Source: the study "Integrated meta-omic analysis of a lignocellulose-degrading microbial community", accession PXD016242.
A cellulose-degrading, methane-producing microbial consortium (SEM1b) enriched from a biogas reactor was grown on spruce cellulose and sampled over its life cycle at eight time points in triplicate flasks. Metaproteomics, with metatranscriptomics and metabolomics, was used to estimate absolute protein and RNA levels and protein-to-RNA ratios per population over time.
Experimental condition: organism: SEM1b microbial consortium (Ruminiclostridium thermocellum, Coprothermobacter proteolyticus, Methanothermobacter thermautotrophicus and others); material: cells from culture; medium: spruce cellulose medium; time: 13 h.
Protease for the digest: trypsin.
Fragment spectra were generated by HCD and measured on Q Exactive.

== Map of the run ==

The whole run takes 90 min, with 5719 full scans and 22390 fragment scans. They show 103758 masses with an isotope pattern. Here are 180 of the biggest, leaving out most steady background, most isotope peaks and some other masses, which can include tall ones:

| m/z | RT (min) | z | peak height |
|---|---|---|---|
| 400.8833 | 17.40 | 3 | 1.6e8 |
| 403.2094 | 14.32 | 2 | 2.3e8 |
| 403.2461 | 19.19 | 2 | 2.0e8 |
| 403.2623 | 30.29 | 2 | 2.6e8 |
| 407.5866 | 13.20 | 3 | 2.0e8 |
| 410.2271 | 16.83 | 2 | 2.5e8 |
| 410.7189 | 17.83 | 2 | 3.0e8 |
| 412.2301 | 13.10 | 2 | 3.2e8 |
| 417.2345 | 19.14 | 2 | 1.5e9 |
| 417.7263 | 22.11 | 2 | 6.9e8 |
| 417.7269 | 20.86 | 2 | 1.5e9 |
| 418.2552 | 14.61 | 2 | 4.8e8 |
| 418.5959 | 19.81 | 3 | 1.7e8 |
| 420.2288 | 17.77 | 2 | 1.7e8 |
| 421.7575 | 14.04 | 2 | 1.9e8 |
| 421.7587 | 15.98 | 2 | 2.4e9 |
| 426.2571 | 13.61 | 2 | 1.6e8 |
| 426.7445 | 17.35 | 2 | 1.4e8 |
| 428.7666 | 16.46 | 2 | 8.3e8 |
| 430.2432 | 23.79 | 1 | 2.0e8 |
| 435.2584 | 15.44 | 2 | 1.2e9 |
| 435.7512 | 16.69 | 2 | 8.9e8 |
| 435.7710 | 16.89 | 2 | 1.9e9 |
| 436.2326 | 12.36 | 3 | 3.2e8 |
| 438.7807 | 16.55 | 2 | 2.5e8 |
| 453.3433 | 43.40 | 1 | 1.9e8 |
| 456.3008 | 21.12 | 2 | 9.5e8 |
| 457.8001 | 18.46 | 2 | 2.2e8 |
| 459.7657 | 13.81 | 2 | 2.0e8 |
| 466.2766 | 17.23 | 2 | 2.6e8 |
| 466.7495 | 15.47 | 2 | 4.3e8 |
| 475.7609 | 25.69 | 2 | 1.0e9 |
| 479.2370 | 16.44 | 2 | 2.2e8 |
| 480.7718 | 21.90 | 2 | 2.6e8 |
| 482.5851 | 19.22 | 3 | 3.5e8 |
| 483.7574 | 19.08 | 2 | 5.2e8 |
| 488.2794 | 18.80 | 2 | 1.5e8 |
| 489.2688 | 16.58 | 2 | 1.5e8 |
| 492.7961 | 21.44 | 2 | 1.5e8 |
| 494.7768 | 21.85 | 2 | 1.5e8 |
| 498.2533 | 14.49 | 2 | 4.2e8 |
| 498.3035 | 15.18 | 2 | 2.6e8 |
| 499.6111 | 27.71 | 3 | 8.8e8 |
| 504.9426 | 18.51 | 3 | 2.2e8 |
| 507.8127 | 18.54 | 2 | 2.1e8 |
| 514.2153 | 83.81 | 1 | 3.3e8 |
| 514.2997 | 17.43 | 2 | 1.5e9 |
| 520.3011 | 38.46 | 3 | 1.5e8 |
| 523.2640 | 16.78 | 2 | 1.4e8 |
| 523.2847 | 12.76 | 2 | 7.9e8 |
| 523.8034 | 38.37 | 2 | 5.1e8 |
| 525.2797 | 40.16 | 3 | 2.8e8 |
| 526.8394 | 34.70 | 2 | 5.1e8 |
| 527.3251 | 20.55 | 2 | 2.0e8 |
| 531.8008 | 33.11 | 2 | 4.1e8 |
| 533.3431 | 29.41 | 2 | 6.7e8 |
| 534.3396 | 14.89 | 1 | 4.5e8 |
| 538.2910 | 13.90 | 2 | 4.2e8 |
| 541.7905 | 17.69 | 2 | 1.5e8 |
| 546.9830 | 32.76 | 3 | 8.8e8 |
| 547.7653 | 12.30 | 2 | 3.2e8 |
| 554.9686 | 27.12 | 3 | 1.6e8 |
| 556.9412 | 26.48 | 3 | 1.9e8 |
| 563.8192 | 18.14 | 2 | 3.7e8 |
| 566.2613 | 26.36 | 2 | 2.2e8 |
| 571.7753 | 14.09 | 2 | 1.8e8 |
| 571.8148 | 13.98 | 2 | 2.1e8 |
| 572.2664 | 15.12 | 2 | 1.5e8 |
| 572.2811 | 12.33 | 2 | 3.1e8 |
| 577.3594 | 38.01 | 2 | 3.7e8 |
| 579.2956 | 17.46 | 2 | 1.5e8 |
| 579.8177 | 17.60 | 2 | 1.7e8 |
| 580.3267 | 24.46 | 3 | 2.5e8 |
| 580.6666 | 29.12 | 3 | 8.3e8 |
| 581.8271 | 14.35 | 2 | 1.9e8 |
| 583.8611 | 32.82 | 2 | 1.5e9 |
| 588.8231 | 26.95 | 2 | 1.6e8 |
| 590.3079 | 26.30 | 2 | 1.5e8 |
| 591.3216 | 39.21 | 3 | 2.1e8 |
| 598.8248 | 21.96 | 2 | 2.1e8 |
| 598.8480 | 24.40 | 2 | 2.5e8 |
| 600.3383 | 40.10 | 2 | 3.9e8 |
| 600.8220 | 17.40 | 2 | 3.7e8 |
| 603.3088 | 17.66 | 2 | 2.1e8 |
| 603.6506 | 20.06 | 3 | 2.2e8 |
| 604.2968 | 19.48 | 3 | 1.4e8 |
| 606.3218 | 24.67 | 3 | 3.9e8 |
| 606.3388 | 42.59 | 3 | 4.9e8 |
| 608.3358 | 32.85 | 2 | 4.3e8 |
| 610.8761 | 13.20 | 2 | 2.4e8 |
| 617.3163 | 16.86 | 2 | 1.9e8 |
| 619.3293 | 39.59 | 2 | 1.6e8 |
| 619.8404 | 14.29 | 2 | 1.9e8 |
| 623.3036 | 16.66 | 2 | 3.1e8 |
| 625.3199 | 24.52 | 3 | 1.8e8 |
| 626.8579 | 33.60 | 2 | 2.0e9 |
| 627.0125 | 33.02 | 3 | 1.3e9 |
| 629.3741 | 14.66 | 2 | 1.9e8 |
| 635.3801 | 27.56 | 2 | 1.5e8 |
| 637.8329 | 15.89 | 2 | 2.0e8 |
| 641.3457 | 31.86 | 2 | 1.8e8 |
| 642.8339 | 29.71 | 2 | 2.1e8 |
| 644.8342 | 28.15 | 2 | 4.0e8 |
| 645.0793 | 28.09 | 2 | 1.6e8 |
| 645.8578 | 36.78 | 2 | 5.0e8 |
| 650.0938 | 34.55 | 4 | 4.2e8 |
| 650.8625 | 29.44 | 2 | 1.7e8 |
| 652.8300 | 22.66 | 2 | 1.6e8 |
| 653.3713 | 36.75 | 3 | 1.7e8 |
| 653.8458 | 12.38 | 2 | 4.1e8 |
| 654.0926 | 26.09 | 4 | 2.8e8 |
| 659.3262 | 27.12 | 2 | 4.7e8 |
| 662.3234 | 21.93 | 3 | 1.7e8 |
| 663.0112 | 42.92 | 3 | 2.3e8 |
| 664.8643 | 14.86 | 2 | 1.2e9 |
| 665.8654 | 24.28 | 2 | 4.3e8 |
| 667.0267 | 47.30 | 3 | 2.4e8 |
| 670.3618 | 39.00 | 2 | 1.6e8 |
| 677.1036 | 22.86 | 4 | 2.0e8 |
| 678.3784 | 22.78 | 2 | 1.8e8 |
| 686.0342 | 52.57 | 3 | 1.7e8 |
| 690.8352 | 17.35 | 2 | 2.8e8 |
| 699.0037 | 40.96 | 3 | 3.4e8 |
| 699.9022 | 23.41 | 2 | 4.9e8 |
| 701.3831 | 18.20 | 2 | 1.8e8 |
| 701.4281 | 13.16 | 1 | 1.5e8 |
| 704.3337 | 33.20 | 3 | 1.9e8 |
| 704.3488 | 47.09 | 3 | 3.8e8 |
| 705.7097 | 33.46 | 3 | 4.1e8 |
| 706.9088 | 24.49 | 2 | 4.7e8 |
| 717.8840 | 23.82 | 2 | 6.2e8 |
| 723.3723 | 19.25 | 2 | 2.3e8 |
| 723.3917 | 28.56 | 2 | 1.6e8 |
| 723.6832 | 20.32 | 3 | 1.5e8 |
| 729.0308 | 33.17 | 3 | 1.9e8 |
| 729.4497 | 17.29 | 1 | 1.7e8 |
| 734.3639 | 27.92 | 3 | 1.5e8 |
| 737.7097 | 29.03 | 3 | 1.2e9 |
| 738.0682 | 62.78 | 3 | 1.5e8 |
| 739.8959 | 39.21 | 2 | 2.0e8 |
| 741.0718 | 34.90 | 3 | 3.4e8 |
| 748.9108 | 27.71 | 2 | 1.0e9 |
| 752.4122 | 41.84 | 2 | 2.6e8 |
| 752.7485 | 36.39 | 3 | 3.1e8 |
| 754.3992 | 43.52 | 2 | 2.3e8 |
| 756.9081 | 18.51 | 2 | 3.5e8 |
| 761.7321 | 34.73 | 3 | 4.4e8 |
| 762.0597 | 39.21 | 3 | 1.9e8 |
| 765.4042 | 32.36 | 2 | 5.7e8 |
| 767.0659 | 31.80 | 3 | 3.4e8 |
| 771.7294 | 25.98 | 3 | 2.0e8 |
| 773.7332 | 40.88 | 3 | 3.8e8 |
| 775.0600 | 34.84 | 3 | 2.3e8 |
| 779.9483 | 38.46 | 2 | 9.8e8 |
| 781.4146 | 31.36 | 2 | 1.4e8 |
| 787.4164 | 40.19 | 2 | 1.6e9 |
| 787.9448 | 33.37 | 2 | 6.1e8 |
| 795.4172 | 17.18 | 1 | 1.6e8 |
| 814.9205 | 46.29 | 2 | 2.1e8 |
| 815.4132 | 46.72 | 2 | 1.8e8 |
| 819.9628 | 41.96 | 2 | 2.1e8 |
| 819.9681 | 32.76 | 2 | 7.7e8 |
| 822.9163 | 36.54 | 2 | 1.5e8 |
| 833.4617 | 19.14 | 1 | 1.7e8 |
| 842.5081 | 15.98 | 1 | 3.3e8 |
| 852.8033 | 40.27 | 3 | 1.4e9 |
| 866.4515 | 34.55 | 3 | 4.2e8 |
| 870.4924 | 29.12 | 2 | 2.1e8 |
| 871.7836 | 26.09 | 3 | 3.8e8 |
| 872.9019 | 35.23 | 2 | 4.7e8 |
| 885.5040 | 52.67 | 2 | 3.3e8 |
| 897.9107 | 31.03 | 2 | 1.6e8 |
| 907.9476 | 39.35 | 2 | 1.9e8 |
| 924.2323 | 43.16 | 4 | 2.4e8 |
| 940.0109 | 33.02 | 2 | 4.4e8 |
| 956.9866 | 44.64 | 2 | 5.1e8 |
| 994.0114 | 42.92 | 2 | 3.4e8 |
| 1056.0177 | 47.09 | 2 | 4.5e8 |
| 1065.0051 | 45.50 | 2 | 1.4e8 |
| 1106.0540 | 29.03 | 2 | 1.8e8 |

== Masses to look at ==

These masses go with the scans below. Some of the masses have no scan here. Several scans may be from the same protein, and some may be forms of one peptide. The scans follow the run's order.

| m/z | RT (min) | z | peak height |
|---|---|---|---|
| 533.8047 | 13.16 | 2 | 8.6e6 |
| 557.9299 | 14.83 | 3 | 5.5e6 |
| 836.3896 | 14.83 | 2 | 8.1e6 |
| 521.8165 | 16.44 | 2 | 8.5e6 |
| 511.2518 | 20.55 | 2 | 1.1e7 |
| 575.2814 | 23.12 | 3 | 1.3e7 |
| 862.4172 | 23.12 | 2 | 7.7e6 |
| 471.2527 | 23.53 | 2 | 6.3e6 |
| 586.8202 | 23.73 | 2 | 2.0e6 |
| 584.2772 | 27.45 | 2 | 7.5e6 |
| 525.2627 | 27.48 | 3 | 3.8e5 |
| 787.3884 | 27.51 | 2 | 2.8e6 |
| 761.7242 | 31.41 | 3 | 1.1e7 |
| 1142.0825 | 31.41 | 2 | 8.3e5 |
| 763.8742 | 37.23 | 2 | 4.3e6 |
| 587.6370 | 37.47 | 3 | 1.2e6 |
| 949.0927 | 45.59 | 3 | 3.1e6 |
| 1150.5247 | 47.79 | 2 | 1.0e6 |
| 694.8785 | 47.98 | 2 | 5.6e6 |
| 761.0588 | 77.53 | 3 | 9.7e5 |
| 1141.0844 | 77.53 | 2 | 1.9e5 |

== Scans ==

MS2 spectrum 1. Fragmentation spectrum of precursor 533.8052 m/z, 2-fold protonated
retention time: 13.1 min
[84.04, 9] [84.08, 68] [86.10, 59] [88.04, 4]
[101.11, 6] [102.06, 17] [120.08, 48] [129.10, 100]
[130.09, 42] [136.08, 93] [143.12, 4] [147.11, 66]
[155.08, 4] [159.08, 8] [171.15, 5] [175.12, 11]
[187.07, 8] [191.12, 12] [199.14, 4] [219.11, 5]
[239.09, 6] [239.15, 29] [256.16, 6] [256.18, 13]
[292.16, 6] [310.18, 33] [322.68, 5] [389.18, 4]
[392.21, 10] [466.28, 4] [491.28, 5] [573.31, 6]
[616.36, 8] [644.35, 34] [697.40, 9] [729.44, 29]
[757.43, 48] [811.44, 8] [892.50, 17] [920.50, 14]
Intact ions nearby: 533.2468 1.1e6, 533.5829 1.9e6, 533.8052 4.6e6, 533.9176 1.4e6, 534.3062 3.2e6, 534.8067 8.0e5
Ranked matches:
* VRPGYALYK | high, 85%
From: Uncharacterized protein (Cthe_1212, A3DER5, Acetivibrio thermocellus)
Fragment ions: 147.11 = y1, 310.18 = y2, 811.44 = y7, 256.18 = b2, 573.31 = b5, 644.35 = b6, 322.68 = b6^2, 757.43 = b7, 920.50 = b8, 129.10 = y1-H2O, 130.09 = y1-NH3, 292.16 = y2-H2O, 239.15 = b2-NH3, 616.36 = a6, 729.44 = a7, 892.50 = a8, 155.08 = internal PG, 389.18 = internal PGYA, 84.08 = K-NH3 immonium, 86.10 = L/I immonium, 101.11 = K immonium, 136.08 = Y immonium

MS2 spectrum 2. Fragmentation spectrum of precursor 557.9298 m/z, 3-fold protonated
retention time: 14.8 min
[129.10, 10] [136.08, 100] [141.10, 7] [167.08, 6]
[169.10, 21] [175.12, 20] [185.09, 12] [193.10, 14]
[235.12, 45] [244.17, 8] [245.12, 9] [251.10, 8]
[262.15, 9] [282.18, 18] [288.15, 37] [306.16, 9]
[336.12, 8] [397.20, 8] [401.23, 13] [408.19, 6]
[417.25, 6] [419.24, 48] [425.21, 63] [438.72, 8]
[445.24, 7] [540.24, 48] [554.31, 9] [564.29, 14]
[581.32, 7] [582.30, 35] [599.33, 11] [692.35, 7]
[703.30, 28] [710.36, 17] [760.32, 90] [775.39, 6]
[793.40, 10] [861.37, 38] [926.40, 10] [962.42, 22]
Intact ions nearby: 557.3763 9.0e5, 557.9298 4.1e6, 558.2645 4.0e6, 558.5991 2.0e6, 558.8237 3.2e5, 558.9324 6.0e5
Ranked matches:
* HPALYQTTGYDYSR | very high, 99%
From: Cys/Met metabolism pyridoxal-phosphate-dependent protein (Cthe_2799, A3DJ69, Acetivibrio thermocellus)
Fragment ions: 175.12 = y1, 262.15 = y2, 425.21 = y3, 540.24 = y4, 703.30 = y5, 760.32 = y6, 861.37 = y7, 962.42 = y8, 235.12 = b2, 306.16 = b3, 419.24 = b4, 582.30 = b5, 710.36 = b6, 245.12 = y2-NH3, 408.19 = y3-NH3, 288.15 = b3-H2O, 401.23 = b4-H2O, 564.29 = b5-H2O, 692.35 = b6-H2O, 793.40 = b7-H2O, 397.20 = b7-H2O^2, 554.31 = a5, 141.10 = internal PA-CO, 169.10 = internal PA, 251.10 = internal YS, 282.18 = internal PAL, 336.12 = internal GYD, 445.24 = internal PALY, 136.08 = Y immonium

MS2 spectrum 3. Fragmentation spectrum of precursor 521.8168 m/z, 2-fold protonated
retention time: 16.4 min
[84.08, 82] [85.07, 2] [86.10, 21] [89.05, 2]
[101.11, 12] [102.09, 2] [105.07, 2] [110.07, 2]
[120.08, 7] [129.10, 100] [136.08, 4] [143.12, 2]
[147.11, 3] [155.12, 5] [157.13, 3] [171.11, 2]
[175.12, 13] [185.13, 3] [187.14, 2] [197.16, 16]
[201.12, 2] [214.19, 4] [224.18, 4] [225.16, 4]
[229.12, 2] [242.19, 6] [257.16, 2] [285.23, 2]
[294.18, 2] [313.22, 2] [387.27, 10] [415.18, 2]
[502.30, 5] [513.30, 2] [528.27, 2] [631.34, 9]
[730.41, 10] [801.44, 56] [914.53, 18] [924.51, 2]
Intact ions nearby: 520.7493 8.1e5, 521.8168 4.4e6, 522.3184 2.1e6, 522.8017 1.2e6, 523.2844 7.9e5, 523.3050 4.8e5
Ranked matches:
* KIAVEDIVR | very high, 99%
From: Uncharacterized protein (Cthe_1212, A3DER5, Acetivibrio thermocellus)
Fragment ions: 175.12 = y1, 387.27 = y3, 502.30 = y4, 631.34 = y5, 730.41 = y6, 801.44 = y7, 914.53 = y8, 242.19 = b2, 313.22 = b3, 257.16 = y2-NH3, 224.18 = b2-H2O, 225.16 = b2-NH3, 101.11 = a1, 214.19 = a2, 285.23 = a3, 513.30 = p-NH3^2, 143.12 = internal AV-CO, 157.13 = internal IA-CO, 171.11 = internal AV, 185.13 = internal IA, 201.12 = internal VE-CO, 229.12 = internal VE, 415.18 = internal AVED, 84.08 = K-NH3 immonium, 86.10 = L/I immonium

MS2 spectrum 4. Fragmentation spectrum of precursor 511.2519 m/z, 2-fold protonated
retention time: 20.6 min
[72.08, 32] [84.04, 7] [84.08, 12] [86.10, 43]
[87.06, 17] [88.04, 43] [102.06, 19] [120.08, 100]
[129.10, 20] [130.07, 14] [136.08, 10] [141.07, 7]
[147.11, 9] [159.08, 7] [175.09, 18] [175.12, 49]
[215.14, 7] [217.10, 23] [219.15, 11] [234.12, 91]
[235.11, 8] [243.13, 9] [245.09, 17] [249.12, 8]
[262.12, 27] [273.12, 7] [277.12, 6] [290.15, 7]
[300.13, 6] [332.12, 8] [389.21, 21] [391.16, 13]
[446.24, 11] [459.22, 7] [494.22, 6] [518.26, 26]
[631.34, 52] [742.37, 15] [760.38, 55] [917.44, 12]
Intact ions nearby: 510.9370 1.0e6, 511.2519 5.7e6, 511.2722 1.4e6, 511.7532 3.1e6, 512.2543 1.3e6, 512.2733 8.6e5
Ranked matches:
* NFELEVDR | very high, 99%
From: Acetoin dehydrogenase E1 component (TPP-dependent alpha subunit) (acoA, F4LW54, Tepidanaerobacter acetatoxydans)
Fragment ions: 175.12 = y1, 290.15 = y2, 389.21 = y3, 518.26 = y4, 631.34 = y5, 760.38 = y6, 262.12 = b2, 391.16 = b3, 273.12 = y2-NH3, 742.37 = y6-H2O, 245.09 = b2-NH3, 87.06 = a1, 234.12 = a2, 215.14 = internal EL-CO, 243.13 = internal EL, 249.12 = internal FE-CO, 277.12 = internal FE, 72.08 = V immonium, 84.04 = E-H2O immonium, 86.10 = L/I immonium, 88.04 = D immonium, 102.06 = E immonium, 120.08 = F immonium

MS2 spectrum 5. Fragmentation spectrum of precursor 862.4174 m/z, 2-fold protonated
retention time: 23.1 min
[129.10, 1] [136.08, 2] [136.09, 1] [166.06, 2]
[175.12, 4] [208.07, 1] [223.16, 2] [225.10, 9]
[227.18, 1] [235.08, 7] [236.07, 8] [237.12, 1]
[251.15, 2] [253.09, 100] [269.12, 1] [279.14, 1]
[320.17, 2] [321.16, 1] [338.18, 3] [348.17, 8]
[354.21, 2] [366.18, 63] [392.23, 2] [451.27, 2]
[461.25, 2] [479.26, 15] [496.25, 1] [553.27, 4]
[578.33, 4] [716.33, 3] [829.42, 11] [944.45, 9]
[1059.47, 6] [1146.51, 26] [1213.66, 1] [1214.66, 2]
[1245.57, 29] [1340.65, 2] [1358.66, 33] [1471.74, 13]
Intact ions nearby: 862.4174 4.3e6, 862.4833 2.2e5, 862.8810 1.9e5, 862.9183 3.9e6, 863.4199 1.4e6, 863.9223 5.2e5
Ranked matches:
* DHIIVSDDLYGGTYR | very high, 99%
From: Cys/Met metabolism pyridoxal-phosphate-dependent protein (Cthe_2799, A3DJ69, Acetivibrio thermocellus)
Fragment ions: 175.12 = y1, 338.18 = y2, 496.25 = y4, 553.27 = y5, 716.33 = y6, 829.42 = y7, 944.45 = y8, 1059.47 = y9, 1146.51 = y10, 1245.57 = y11, 1358.66 = y12, 1471.74 = y13, 253.09 = b2, 366.18 = b3, 479.26 = b4, 578.33 = b5, 320.17 = y2-H2O, 321.16 = y2-NH3, 1340.65 = y12-H2O, 235.08 = b2-H2O, 348.17 = b3-H2O, 461.25 = b4-H2O, 225.10 = a2, 451.27 = a4, 223.16 = internal HI-CO, 227.18 = internal II, 251.15 = internal HI, 136.08 = Y immonium

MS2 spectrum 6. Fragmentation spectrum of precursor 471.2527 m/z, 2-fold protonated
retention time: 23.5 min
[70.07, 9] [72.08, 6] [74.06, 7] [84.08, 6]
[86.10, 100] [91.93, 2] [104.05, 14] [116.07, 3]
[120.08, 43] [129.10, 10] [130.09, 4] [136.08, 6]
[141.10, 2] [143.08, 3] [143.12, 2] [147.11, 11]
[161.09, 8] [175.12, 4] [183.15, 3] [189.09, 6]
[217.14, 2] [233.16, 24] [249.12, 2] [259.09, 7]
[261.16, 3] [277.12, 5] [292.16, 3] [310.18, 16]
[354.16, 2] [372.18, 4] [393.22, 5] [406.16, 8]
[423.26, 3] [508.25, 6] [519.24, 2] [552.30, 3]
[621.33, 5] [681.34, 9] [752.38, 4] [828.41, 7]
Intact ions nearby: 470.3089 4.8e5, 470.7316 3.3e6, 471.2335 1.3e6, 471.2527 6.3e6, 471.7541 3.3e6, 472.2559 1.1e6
Ranked matches:
* LFEEIYK | very high, 99%
From: Cys/Met metabolism pyridoxal-phosphate-dependent protein (Cthe_2799, A3DJ69, Acetivibrio thermocellus)
Fragment ions: 147.11 = y1, 310.18 = y2, 423.26 = y3, 552.30 = y4, 681.34 = y5, 828.41 = y6, 261.16 = b2, 519.24 = b4, 129.10 = y1-H2O, 130.09 = y1-NH3, 292.16 = y2-H2O, 233.16 = a2, 249.12 = internal FE-CO, 259.09 = internal EE, 277.12 = internal FE, 354.16 = internal EEI-H2O, 372.18 = internal EEI, 406.16 = internal FEE, 84.08 = K-NH3 immonium, 86.10 = L/I immonium, 120.08 = F immonium, 136.08 = Y immonium

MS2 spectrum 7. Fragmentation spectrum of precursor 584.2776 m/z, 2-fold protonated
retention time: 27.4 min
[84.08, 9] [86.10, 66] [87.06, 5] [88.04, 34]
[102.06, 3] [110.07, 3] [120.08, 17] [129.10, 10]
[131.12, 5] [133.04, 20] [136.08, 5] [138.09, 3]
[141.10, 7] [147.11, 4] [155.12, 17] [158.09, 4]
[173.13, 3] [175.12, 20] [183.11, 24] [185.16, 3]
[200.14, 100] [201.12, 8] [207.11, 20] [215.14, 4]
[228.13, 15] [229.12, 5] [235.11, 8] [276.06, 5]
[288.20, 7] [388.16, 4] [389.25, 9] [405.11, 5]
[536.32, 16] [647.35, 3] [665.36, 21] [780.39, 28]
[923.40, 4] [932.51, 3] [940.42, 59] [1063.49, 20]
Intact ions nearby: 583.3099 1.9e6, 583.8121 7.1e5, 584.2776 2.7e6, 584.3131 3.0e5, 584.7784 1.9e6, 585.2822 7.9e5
Ranked matches:
* NLC(+57.02)DEFTLR | very high, 99%
From: Uncharacterized protein (Cthe_1212, A3DER5, Acetivibrio thermocellus)
Fragment ions: 175.12 = y1, 288.20 = y2, 389.25 = y3, 536.32 = y4, 665.36 = y5, 780.39 = y6, 940.42 = y7, 228.13 = b2, 388.16 = b3, 158.09 = y1-NH3, 647.35 = y5-H2O, 923.40 = y7-NH3, 87.06 = a1, 200.14 = a2, 215.14 = internal TL, 276.06 = internal C(+57.02)D, 405.11 = internal C(+57.02)DE, 86.10 = L/I immonium, 88.04 = D immonium, 102.06 = E immonium, 120.08 = F immonium, 133.04 = C(cam) immonium

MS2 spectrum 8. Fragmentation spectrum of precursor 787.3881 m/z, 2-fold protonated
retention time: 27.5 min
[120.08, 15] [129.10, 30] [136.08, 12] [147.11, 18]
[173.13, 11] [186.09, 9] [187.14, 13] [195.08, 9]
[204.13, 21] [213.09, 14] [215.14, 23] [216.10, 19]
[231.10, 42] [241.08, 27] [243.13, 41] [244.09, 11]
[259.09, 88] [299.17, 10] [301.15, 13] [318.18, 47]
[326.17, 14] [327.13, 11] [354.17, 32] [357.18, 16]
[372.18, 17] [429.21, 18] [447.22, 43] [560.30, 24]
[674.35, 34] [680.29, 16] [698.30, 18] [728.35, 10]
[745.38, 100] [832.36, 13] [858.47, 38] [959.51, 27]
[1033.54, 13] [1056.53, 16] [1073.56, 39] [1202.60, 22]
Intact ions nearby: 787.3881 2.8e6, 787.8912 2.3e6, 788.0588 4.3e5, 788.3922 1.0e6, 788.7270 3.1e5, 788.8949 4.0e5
Ranked matches:
* EELENTIANIENGK | very high, 99%
From: Cys/Met metabolism pyridoxal-phosphate-dependent protein (Cthe_2799, A3DJ69, Acetivibrio thermocellus)
Fragment ions: 147.11 = y1, 204.13 = y2, 318.18 = y3, 447.22 = y4, 560.30 = y5, 674.35 = y6, 745.38 = y7, 858.47 = y8, 959.51 = y9, 1073.56 = y10, 1202.60 = y11, 259.09 = b2, 372.18 = b3, 129.10 = y1-H2O, 301.15 = y3-NH3, 429.21 = y4-H2O, 728.35 = y7-NH3, 1056.53 = y10-NH3, 241.08 = b2-H2O, 354.17 = b3-H2O, 698.30 = b6-H2O, 231.10 = a2, 186.09 = internal AN, 187.14 = internal TI-CO, 215.14 = internal TI, 216.10 = internal NT, 243.13 = internal EL, 244.09 = internal EN, 299.17 = internal IAN, 357.18 = internal LEN

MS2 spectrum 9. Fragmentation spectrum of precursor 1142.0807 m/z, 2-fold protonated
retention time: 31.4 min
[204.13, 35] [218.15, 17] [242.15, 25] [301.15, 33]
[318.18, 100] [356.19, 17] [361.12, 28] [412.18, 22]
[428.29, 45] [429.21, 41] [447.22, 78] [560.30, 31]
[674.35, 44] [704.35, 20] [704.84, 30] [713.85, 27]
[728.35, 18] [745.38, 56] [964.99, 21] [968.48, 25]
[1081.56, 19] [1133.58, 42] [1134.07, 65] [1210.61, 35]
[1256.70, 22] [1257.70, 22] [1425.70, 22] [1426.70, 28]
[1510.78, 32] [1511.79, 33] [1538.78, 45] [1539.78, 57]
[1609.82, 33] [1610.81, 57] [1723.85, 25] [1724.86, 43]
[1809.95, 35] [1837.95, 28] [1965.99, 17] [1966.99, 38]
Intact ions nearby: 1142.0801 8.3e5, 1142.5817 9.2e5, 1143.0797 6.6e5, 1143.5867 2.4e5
Relative to scan 8, the neutral mass is about 709.39 Da heavier. The peaks in common include that scan's y2, y3, y4, y5, y6 and y7. Moved by the same mass: scan 8's b2 to 968.48 (b8 here), b3 to 1081.56 (b9 here).
Ranked matches:
* LQNPTREELENTIANIENGK | very high, 99%
From: Cys/Met metabolism pyridoxal-phosphate-dependent protein (Cthe_2799, A3DJ69, Acetivibrio thermocellus)
Fragment ions: 204.13 = y2, 318.18 = y3, 447.22 = y4, 560.30 = y5, 674.35 = y6, 745.38 = y7, 242.15 = b2, 356.19 = b3, 968.48 = b8, 1081.56 = b9, 1210.61 = b10, 1425.70 = b12, 1538.78 = b13, 1609.82 = b14, 1723.85 = b15, 1965.99 = b17, 301.15 = y3-NH3, 429.21 = y4-H2O, 728.35 = y7-NH3, 704.35 = b12-H2O^2, 704.84 = b12-NH3^2, 1510.78 = a13, 1133.58 = p-NH3^2, 1134.07 = p-NH3^2 iso1, 1426.70 = b12 iso1, 1511.79 = a13 iso1, 1539.78 = b13 iso1, 1610.81 = b14 iso1, 1724.86 = b15 iso1, 1966.99 = b17 iso1

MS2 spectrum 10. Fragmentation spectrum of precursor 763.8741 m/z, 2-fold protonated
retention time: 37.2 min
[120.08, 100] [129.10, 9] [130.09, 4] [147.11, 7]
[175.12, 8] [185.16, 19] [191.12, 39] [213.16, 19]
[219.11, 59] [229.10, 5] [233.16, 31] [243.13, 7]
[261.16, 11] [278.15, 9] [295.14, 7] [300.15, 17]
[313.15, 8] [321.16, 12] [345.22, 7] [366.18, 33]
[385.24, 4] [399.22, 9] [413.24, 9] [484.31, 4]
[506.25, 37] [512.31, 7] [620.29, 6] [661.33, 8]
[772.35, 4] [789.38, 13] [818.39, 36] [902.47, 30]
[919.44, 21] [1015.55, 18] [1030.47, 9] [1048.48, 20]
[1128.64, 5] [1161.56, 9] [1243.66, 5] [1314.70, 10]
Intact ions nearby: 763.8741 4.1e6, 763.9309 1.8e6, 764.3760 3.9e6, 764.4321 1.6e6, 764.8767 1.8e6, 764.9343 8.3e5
Ranked matches:
* AFFIETPTNPMMK | very high, 99%
From: Cys/Met metabolism pyridoxal-phosphate-dependent protein (Cthe_2799, A3DJ69, Acetivibrio thermocellus)
Fragment ions: 147.11 = y1, 278.15 = y2, 506.25 = y4, 620.29 = y5, 818.39 = y7, 919.44 = y8, 1048.48 = y9, 1161.56 = y10, 219.11 = b2, 366.18 = b3, 129.10 = y1-H2O, 130.09 = y1-NH3, 1030.47 = y9-H2O, 191.12 = a2, 229.10 = internal PM, 233.16 = internal FI-CO, 243.13 = internal IE, 261.16 = internal FI, 295.14 = internal FF, 300.15 = internal TPT, 313.15 = internal PTN, 120.08 = F immonium

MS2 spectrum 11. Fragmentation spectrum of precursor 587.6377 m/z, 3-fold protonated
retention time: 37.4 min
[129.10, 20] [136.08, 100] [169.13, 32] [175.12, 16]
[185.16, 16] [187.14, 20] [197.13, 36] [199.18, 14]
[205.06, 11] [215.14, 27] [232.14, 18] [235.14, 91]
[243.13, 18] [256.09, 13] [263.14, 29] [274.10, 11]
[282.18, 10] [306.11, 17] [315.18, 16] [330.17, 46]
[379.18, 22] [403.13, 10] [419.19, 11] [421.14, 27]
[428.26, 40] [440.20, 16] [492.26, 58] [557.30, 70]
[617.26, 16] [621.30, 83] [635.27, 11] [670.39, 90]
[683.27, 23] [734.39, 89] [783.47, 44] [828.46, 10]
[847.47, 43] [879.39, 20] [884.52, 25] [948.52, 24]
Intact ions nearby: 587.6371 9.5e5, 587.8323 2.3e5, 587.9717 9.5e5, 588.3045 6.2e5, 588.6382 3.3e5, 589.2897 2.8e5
Ranked matches: no reliable match

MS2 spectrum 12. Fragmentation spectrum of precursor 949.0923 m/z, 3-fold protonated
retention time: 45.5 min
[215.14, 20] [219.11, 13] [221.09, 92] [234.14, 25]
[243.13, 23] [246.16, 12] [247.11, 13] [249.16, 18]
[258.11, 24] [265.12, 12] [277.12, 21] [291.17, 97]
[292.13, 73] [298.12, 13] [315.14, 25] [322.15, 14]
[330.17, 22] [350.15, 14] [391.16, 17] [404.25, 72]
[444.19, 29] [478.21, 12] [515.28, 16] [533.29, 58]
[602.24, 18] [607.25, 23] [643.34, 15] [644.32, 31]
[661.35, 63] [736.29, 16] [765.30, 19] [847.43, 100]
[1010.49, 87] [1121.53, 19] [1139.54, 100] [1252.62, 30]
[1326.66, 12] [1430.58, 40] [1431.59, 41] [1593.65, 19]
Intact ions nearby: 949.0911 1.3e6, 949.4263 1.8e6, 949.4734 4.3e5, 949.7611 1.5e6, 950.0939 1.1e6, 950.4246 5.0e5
Ranked matches:
* GYAFENFKQDDDYIEYWQEIGSK | very high, 99%
From: Uncharacterized protein (Cthe_1212, A3DER5, Acetivibrio thermocellus)
Fragment ions: 234.14 = y2, 291.17 = y3, 404.25 = y4, 533.29 = y5, 661.35 = y6, 847.43 = y7, 1010.49 = y8, 1139.54 = y9, 1252.62 = y10, 221.09 = b2, 292.13 = b3, 1430.58 = b12, 1593.65 = b13, 515.28 = y5-H2O, 643.34 = y6-H2O, 644.32 = y6-NH3, 1121.53 = y9-H2O, 215.14 = internal IE-CO, 219.11 = internal AF, 243.13 = internal IE, 258.11 = internal QE, 277.12 = internal FE, 315.14 = internal WQ, 322.15 = internal YW-CO, 350.15 = internal YW, 391.16 = internal FEN, 444.19 = internal WQE, 478.21 = internal YWQ, 607.25 = internal EYWQ, 1431.59 = b12 iso1

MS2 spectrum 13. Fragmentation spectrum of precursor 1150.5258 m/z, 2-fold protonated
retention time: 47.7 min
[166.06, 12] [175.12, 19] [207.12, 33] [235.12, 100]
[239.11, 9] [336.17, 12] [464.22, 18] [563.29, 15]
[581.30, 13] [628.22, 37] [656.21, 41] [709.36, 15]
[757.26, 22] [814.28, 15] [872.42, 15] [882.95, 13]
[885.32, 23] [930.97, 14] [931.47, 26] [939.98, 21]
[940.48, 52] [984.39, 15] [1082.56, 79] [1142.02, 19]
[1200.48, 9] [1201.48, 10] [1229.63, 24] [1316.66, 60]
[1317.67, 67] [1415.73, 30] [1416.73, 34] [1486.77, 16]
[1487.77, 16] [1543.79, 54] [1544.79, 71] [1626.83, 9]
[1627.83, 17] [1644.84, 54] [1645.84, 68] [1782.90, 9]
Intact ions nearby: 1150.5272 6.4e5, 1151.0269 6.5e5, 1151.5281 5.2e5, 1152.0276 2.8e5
Ranked matches:
* C(+39.99)YDPHTGAVSFPIYQSATFR | moderate, 70%
From: Cys/Met metabolism pyridoxal-phosphate-dependent protein (Cthe_2799, A3DJ69, Acetivibrio thermocellus), if the peptide is right
Fragment ions: 175.12 = y1, 581.30 = y5, 709.36 = y6, 872.42 = y7, 1082.56 = y9, 1229.63 = y10, 1316.66 = y11, 1415.73 = y12, 1486.77 = y13, 1543.79 = y14, 1644.84 = y15, 939.98 = y17^2, 656.21 = b5, 757.26 = b6, 814.28 = b7, 885.32 = b8, 984.39 = b9, 563.29 = y5-H2O, 1626.83 = y15-H2O, 930.97 = y17-H2O^2, 1200.48 = b11-H2O, 628.22 = a5, 1142.02 = p-NH3^2, 207.12 = internal PH-CO, 235.12 = internal PH, 239.11 = internal HT, 336.17 = internal PHT, 464.22 = internal PHTGA, 931.47 = y17-H2O^2 iso1, 1201.48 = b11-H2O iso1, 1317.67 = y11 iso1, 1416.73 = y12 iso1, 1487.77 = y13 iso1, 1544.79 = y14 iso1, 1627.83 = y15-H2O iso1, 1645.84 = y15 iso1

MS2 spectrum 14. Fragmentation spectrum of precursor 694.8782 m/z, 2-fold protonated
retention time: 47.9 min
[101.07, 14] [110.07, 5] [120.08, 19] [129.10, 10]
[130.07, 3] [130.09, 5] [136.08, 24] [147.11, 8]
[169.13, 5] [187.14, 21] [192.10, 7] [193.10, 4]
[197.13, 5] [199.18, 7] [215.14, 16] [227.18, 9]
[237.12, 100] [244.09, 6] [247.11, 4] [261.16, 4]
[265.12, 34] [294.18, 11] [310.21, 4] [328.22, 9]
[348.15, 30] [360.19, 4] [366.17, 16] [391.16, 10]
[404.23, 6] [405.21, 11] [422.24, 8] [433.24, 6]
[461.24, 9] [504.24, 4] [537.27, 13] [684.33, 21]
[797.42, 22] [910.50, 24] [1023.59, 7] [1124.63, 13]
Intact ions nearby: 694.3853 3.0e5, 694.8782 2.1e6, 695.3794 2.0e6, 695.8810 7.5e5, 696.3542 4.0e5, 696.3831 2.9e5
Ranked matches:
* TYTILLFDQFK | very high, 99%
From: Uncharacterized protein (Cthe_1212, A3DER5, Acetivibrio thermocellus)
Fragment ions: 147.11 = y1, 294.18 = y2, 422.24 = y3, 537.27 = y4, 684.33 = y5, 797.42 = y6, 910.50 = y7, 1023.59 = y8, 1124.63 = y9, 265.12 = b2, 366.17 = b3, 129.10 = y1-H2O, 130.09 = y1-NH3, 404.23 = y3-H2O, 405.21 = y3-NH3, 247.11 = b2-H2O, 348.15 = b3-H2O, 461.24 = b4-H2O, 237.12 = a2, 187.14 = internal TI-CO, 197.13 = internal TI-H2O, 199.18 = internal IL-CO, 215.14 = internal TI, 227.18 = internal IL, 244.09 = internal DQ, 261.16 = internal LF, 310.21 = internal TIL-H2O, 328.22 = internal TIL, 391.16 = internal FDQ, 504.24 = internal LFDQ, 101.07 = Q immonium, 120.08 = F immonium, 136.08 = Y immonium

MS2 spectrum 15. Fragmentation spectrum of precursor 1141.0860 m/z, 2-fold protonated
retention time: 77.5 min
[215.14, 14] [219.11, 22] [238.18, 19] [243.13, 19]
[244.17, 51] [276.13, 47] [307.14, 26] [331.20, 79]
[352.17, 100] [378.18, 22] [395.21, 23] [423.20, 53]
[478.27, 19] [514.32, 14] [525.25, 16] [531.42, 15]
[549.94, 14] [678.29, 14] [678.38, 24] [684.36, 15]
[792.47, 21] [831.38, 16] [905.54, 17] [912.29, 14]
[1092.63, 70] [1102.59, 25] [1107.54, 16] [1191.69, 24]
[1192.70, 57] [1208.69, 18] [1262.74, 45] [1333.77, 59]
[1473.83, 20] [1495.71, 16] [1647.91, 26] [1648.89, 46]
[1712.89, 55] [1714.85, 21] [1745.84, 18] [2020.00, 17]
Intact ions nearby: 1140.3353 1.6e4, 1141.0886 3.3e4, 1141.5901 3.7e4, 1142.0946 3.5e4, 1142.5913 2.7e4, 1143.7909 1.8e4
Ranked matches:
* FGFAFSSGM(+15.99)AAVSTILSLFSPK | high, 90%
From: Cys/Met metabolism pyridoxal-phosphate-dependent protein (Cthe_2799, A3DJ69, Acetivibrio thermocellus)
Fragment ions: 244.17 = y2, 331.20 = y3, 478.27 = y4, 678.38 = y6, 1092.63 = y10, 1191.69 = y11, 1262.74 = y12, 1333.77 = y13, 352.17 = b3, 423.20 = b4, 1473.83 = y15-CH4SO, 2020.00 = b20-H2O, 395.21 = a4, 215.14 = internal TI, 219.11 = internal FA, 276.13 = internal GFA

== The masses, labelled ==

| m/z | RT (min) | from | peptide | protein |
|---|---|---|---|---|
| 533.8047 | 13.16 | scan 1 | VRPGYALYK | Uncharacterized protein (A3DER5) |
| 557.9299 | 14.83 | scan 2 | HPALYQTTGYDYSR | Cys/Met metabolism pyridoxal-phosphate-dependent protein (A3DJ69) |
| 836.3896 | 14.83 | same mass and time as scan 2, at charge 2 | HPALYQTTGYDYSR | Cys/Met metabolism pyridoxal-phosphate-dependent protein (A3DJ69) |
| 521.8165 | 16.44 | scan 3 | KIAVEDIVR | Uncharacterized protein (A3DER5) |
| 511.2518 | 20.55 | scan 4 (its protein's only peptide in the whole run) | NFELEVDR | acoA (rests on one peptide) |
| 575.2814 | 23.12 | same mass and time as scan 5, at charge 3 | DHIIVSDDLYGGTYR | Cys/Met metabolism pyridoxal-phosphate-dependent protein (A3DJ69) |
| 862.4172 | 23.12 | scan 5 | DHIIVSDDLYGGTYR | Cys/Met metabolism pyridoxal-phosphate-dependent protein (A3DJ69) |
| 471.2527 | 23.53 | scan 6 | LFEEIYK | Cys/Met metabolism pyridoxal-phosphate-dependent protein (A3DJ69) |
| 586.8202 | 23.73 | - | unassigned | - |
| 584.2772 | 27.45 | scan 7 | NLC(+57.02)DEFTLR | Uncharacterized protein (A3DER5) |
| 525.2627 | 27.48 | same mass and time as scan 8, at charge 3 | EELENTIANIENGK | Cys/Met metabolism pyridoxal-phosphate-dependent protein (A3DJ69) |
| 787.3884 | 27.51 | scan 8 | EELENTIANIENGK | Cys/Met metabolism pyridoxal-phosphate-dependent protein (A3DJ69) |
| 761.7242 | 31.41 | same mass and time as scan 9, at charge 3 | LQNPTREELENTIANIENGK | Cys/Met metabolism pyridoxal-phosphate-dependent protein (A3DJ69) |
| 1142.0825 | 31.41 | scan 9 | LQNPTREELENTIANIENGK | Cys/Met metabolism pyridoxal-phosphate-dependent protein (A3DJ69) |
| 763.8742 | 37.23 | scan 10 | AFFIETPTNPMMK | Cys/Met metabolism pyridoxal-phosphate-dependent protein (A3DJ69) |
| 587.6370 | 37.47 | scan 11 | unassigned | - |
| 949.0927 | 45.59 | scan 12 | GYAFENFKQDDDYIEYWQEIGSK | Uncharacterized protein (A3DER5) |
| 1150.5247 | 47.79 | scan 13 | C(+39.99)YDPHTGAVSFPIYQSATFR (uncertain) | Cys/Met metabolism pyridoxal-phosphate-dependent protein (A3DJ69), if the peptide is right |
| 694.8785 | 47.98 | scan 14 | TYTILLFDQFK | Uncharacterized protein (A3DER5) |
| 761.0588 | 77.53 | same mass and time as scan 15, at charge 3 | FGFAFSSGM(+15.99)AAVSTILSLFSPK | Cys/Met metabolism pyridoxal-phosphate-dependent protein (A3DJ69) |
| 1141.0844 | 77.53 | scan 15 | FGFAFSSGM(+15.99)AAVSTILSLFSPK | Cys/Met metabolism pyridoxal-phosphate-dependent protein (A3DJ69) |

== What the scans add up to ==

- Scans 1, 3, 7, 12 and 14: 5 peptides of Uncharacterized protein (Cthe_1212, A3DER5, Acetivibrio thermocellus). These scans cover residues 214-231, 236-255 and 281-303 of its 312 residues.
- Scans 2, 5, 6, 8, 9, 10 and 15: 7 peptides of Cys/Met metabolism pyridoxal-phosphate-dependent protein (Cthe_2799, A3DJ69, Acetivibrio thermocellus). These scans cover residues 42-119 and 146-158 of its 386 residues. Scan 13 may belong here too.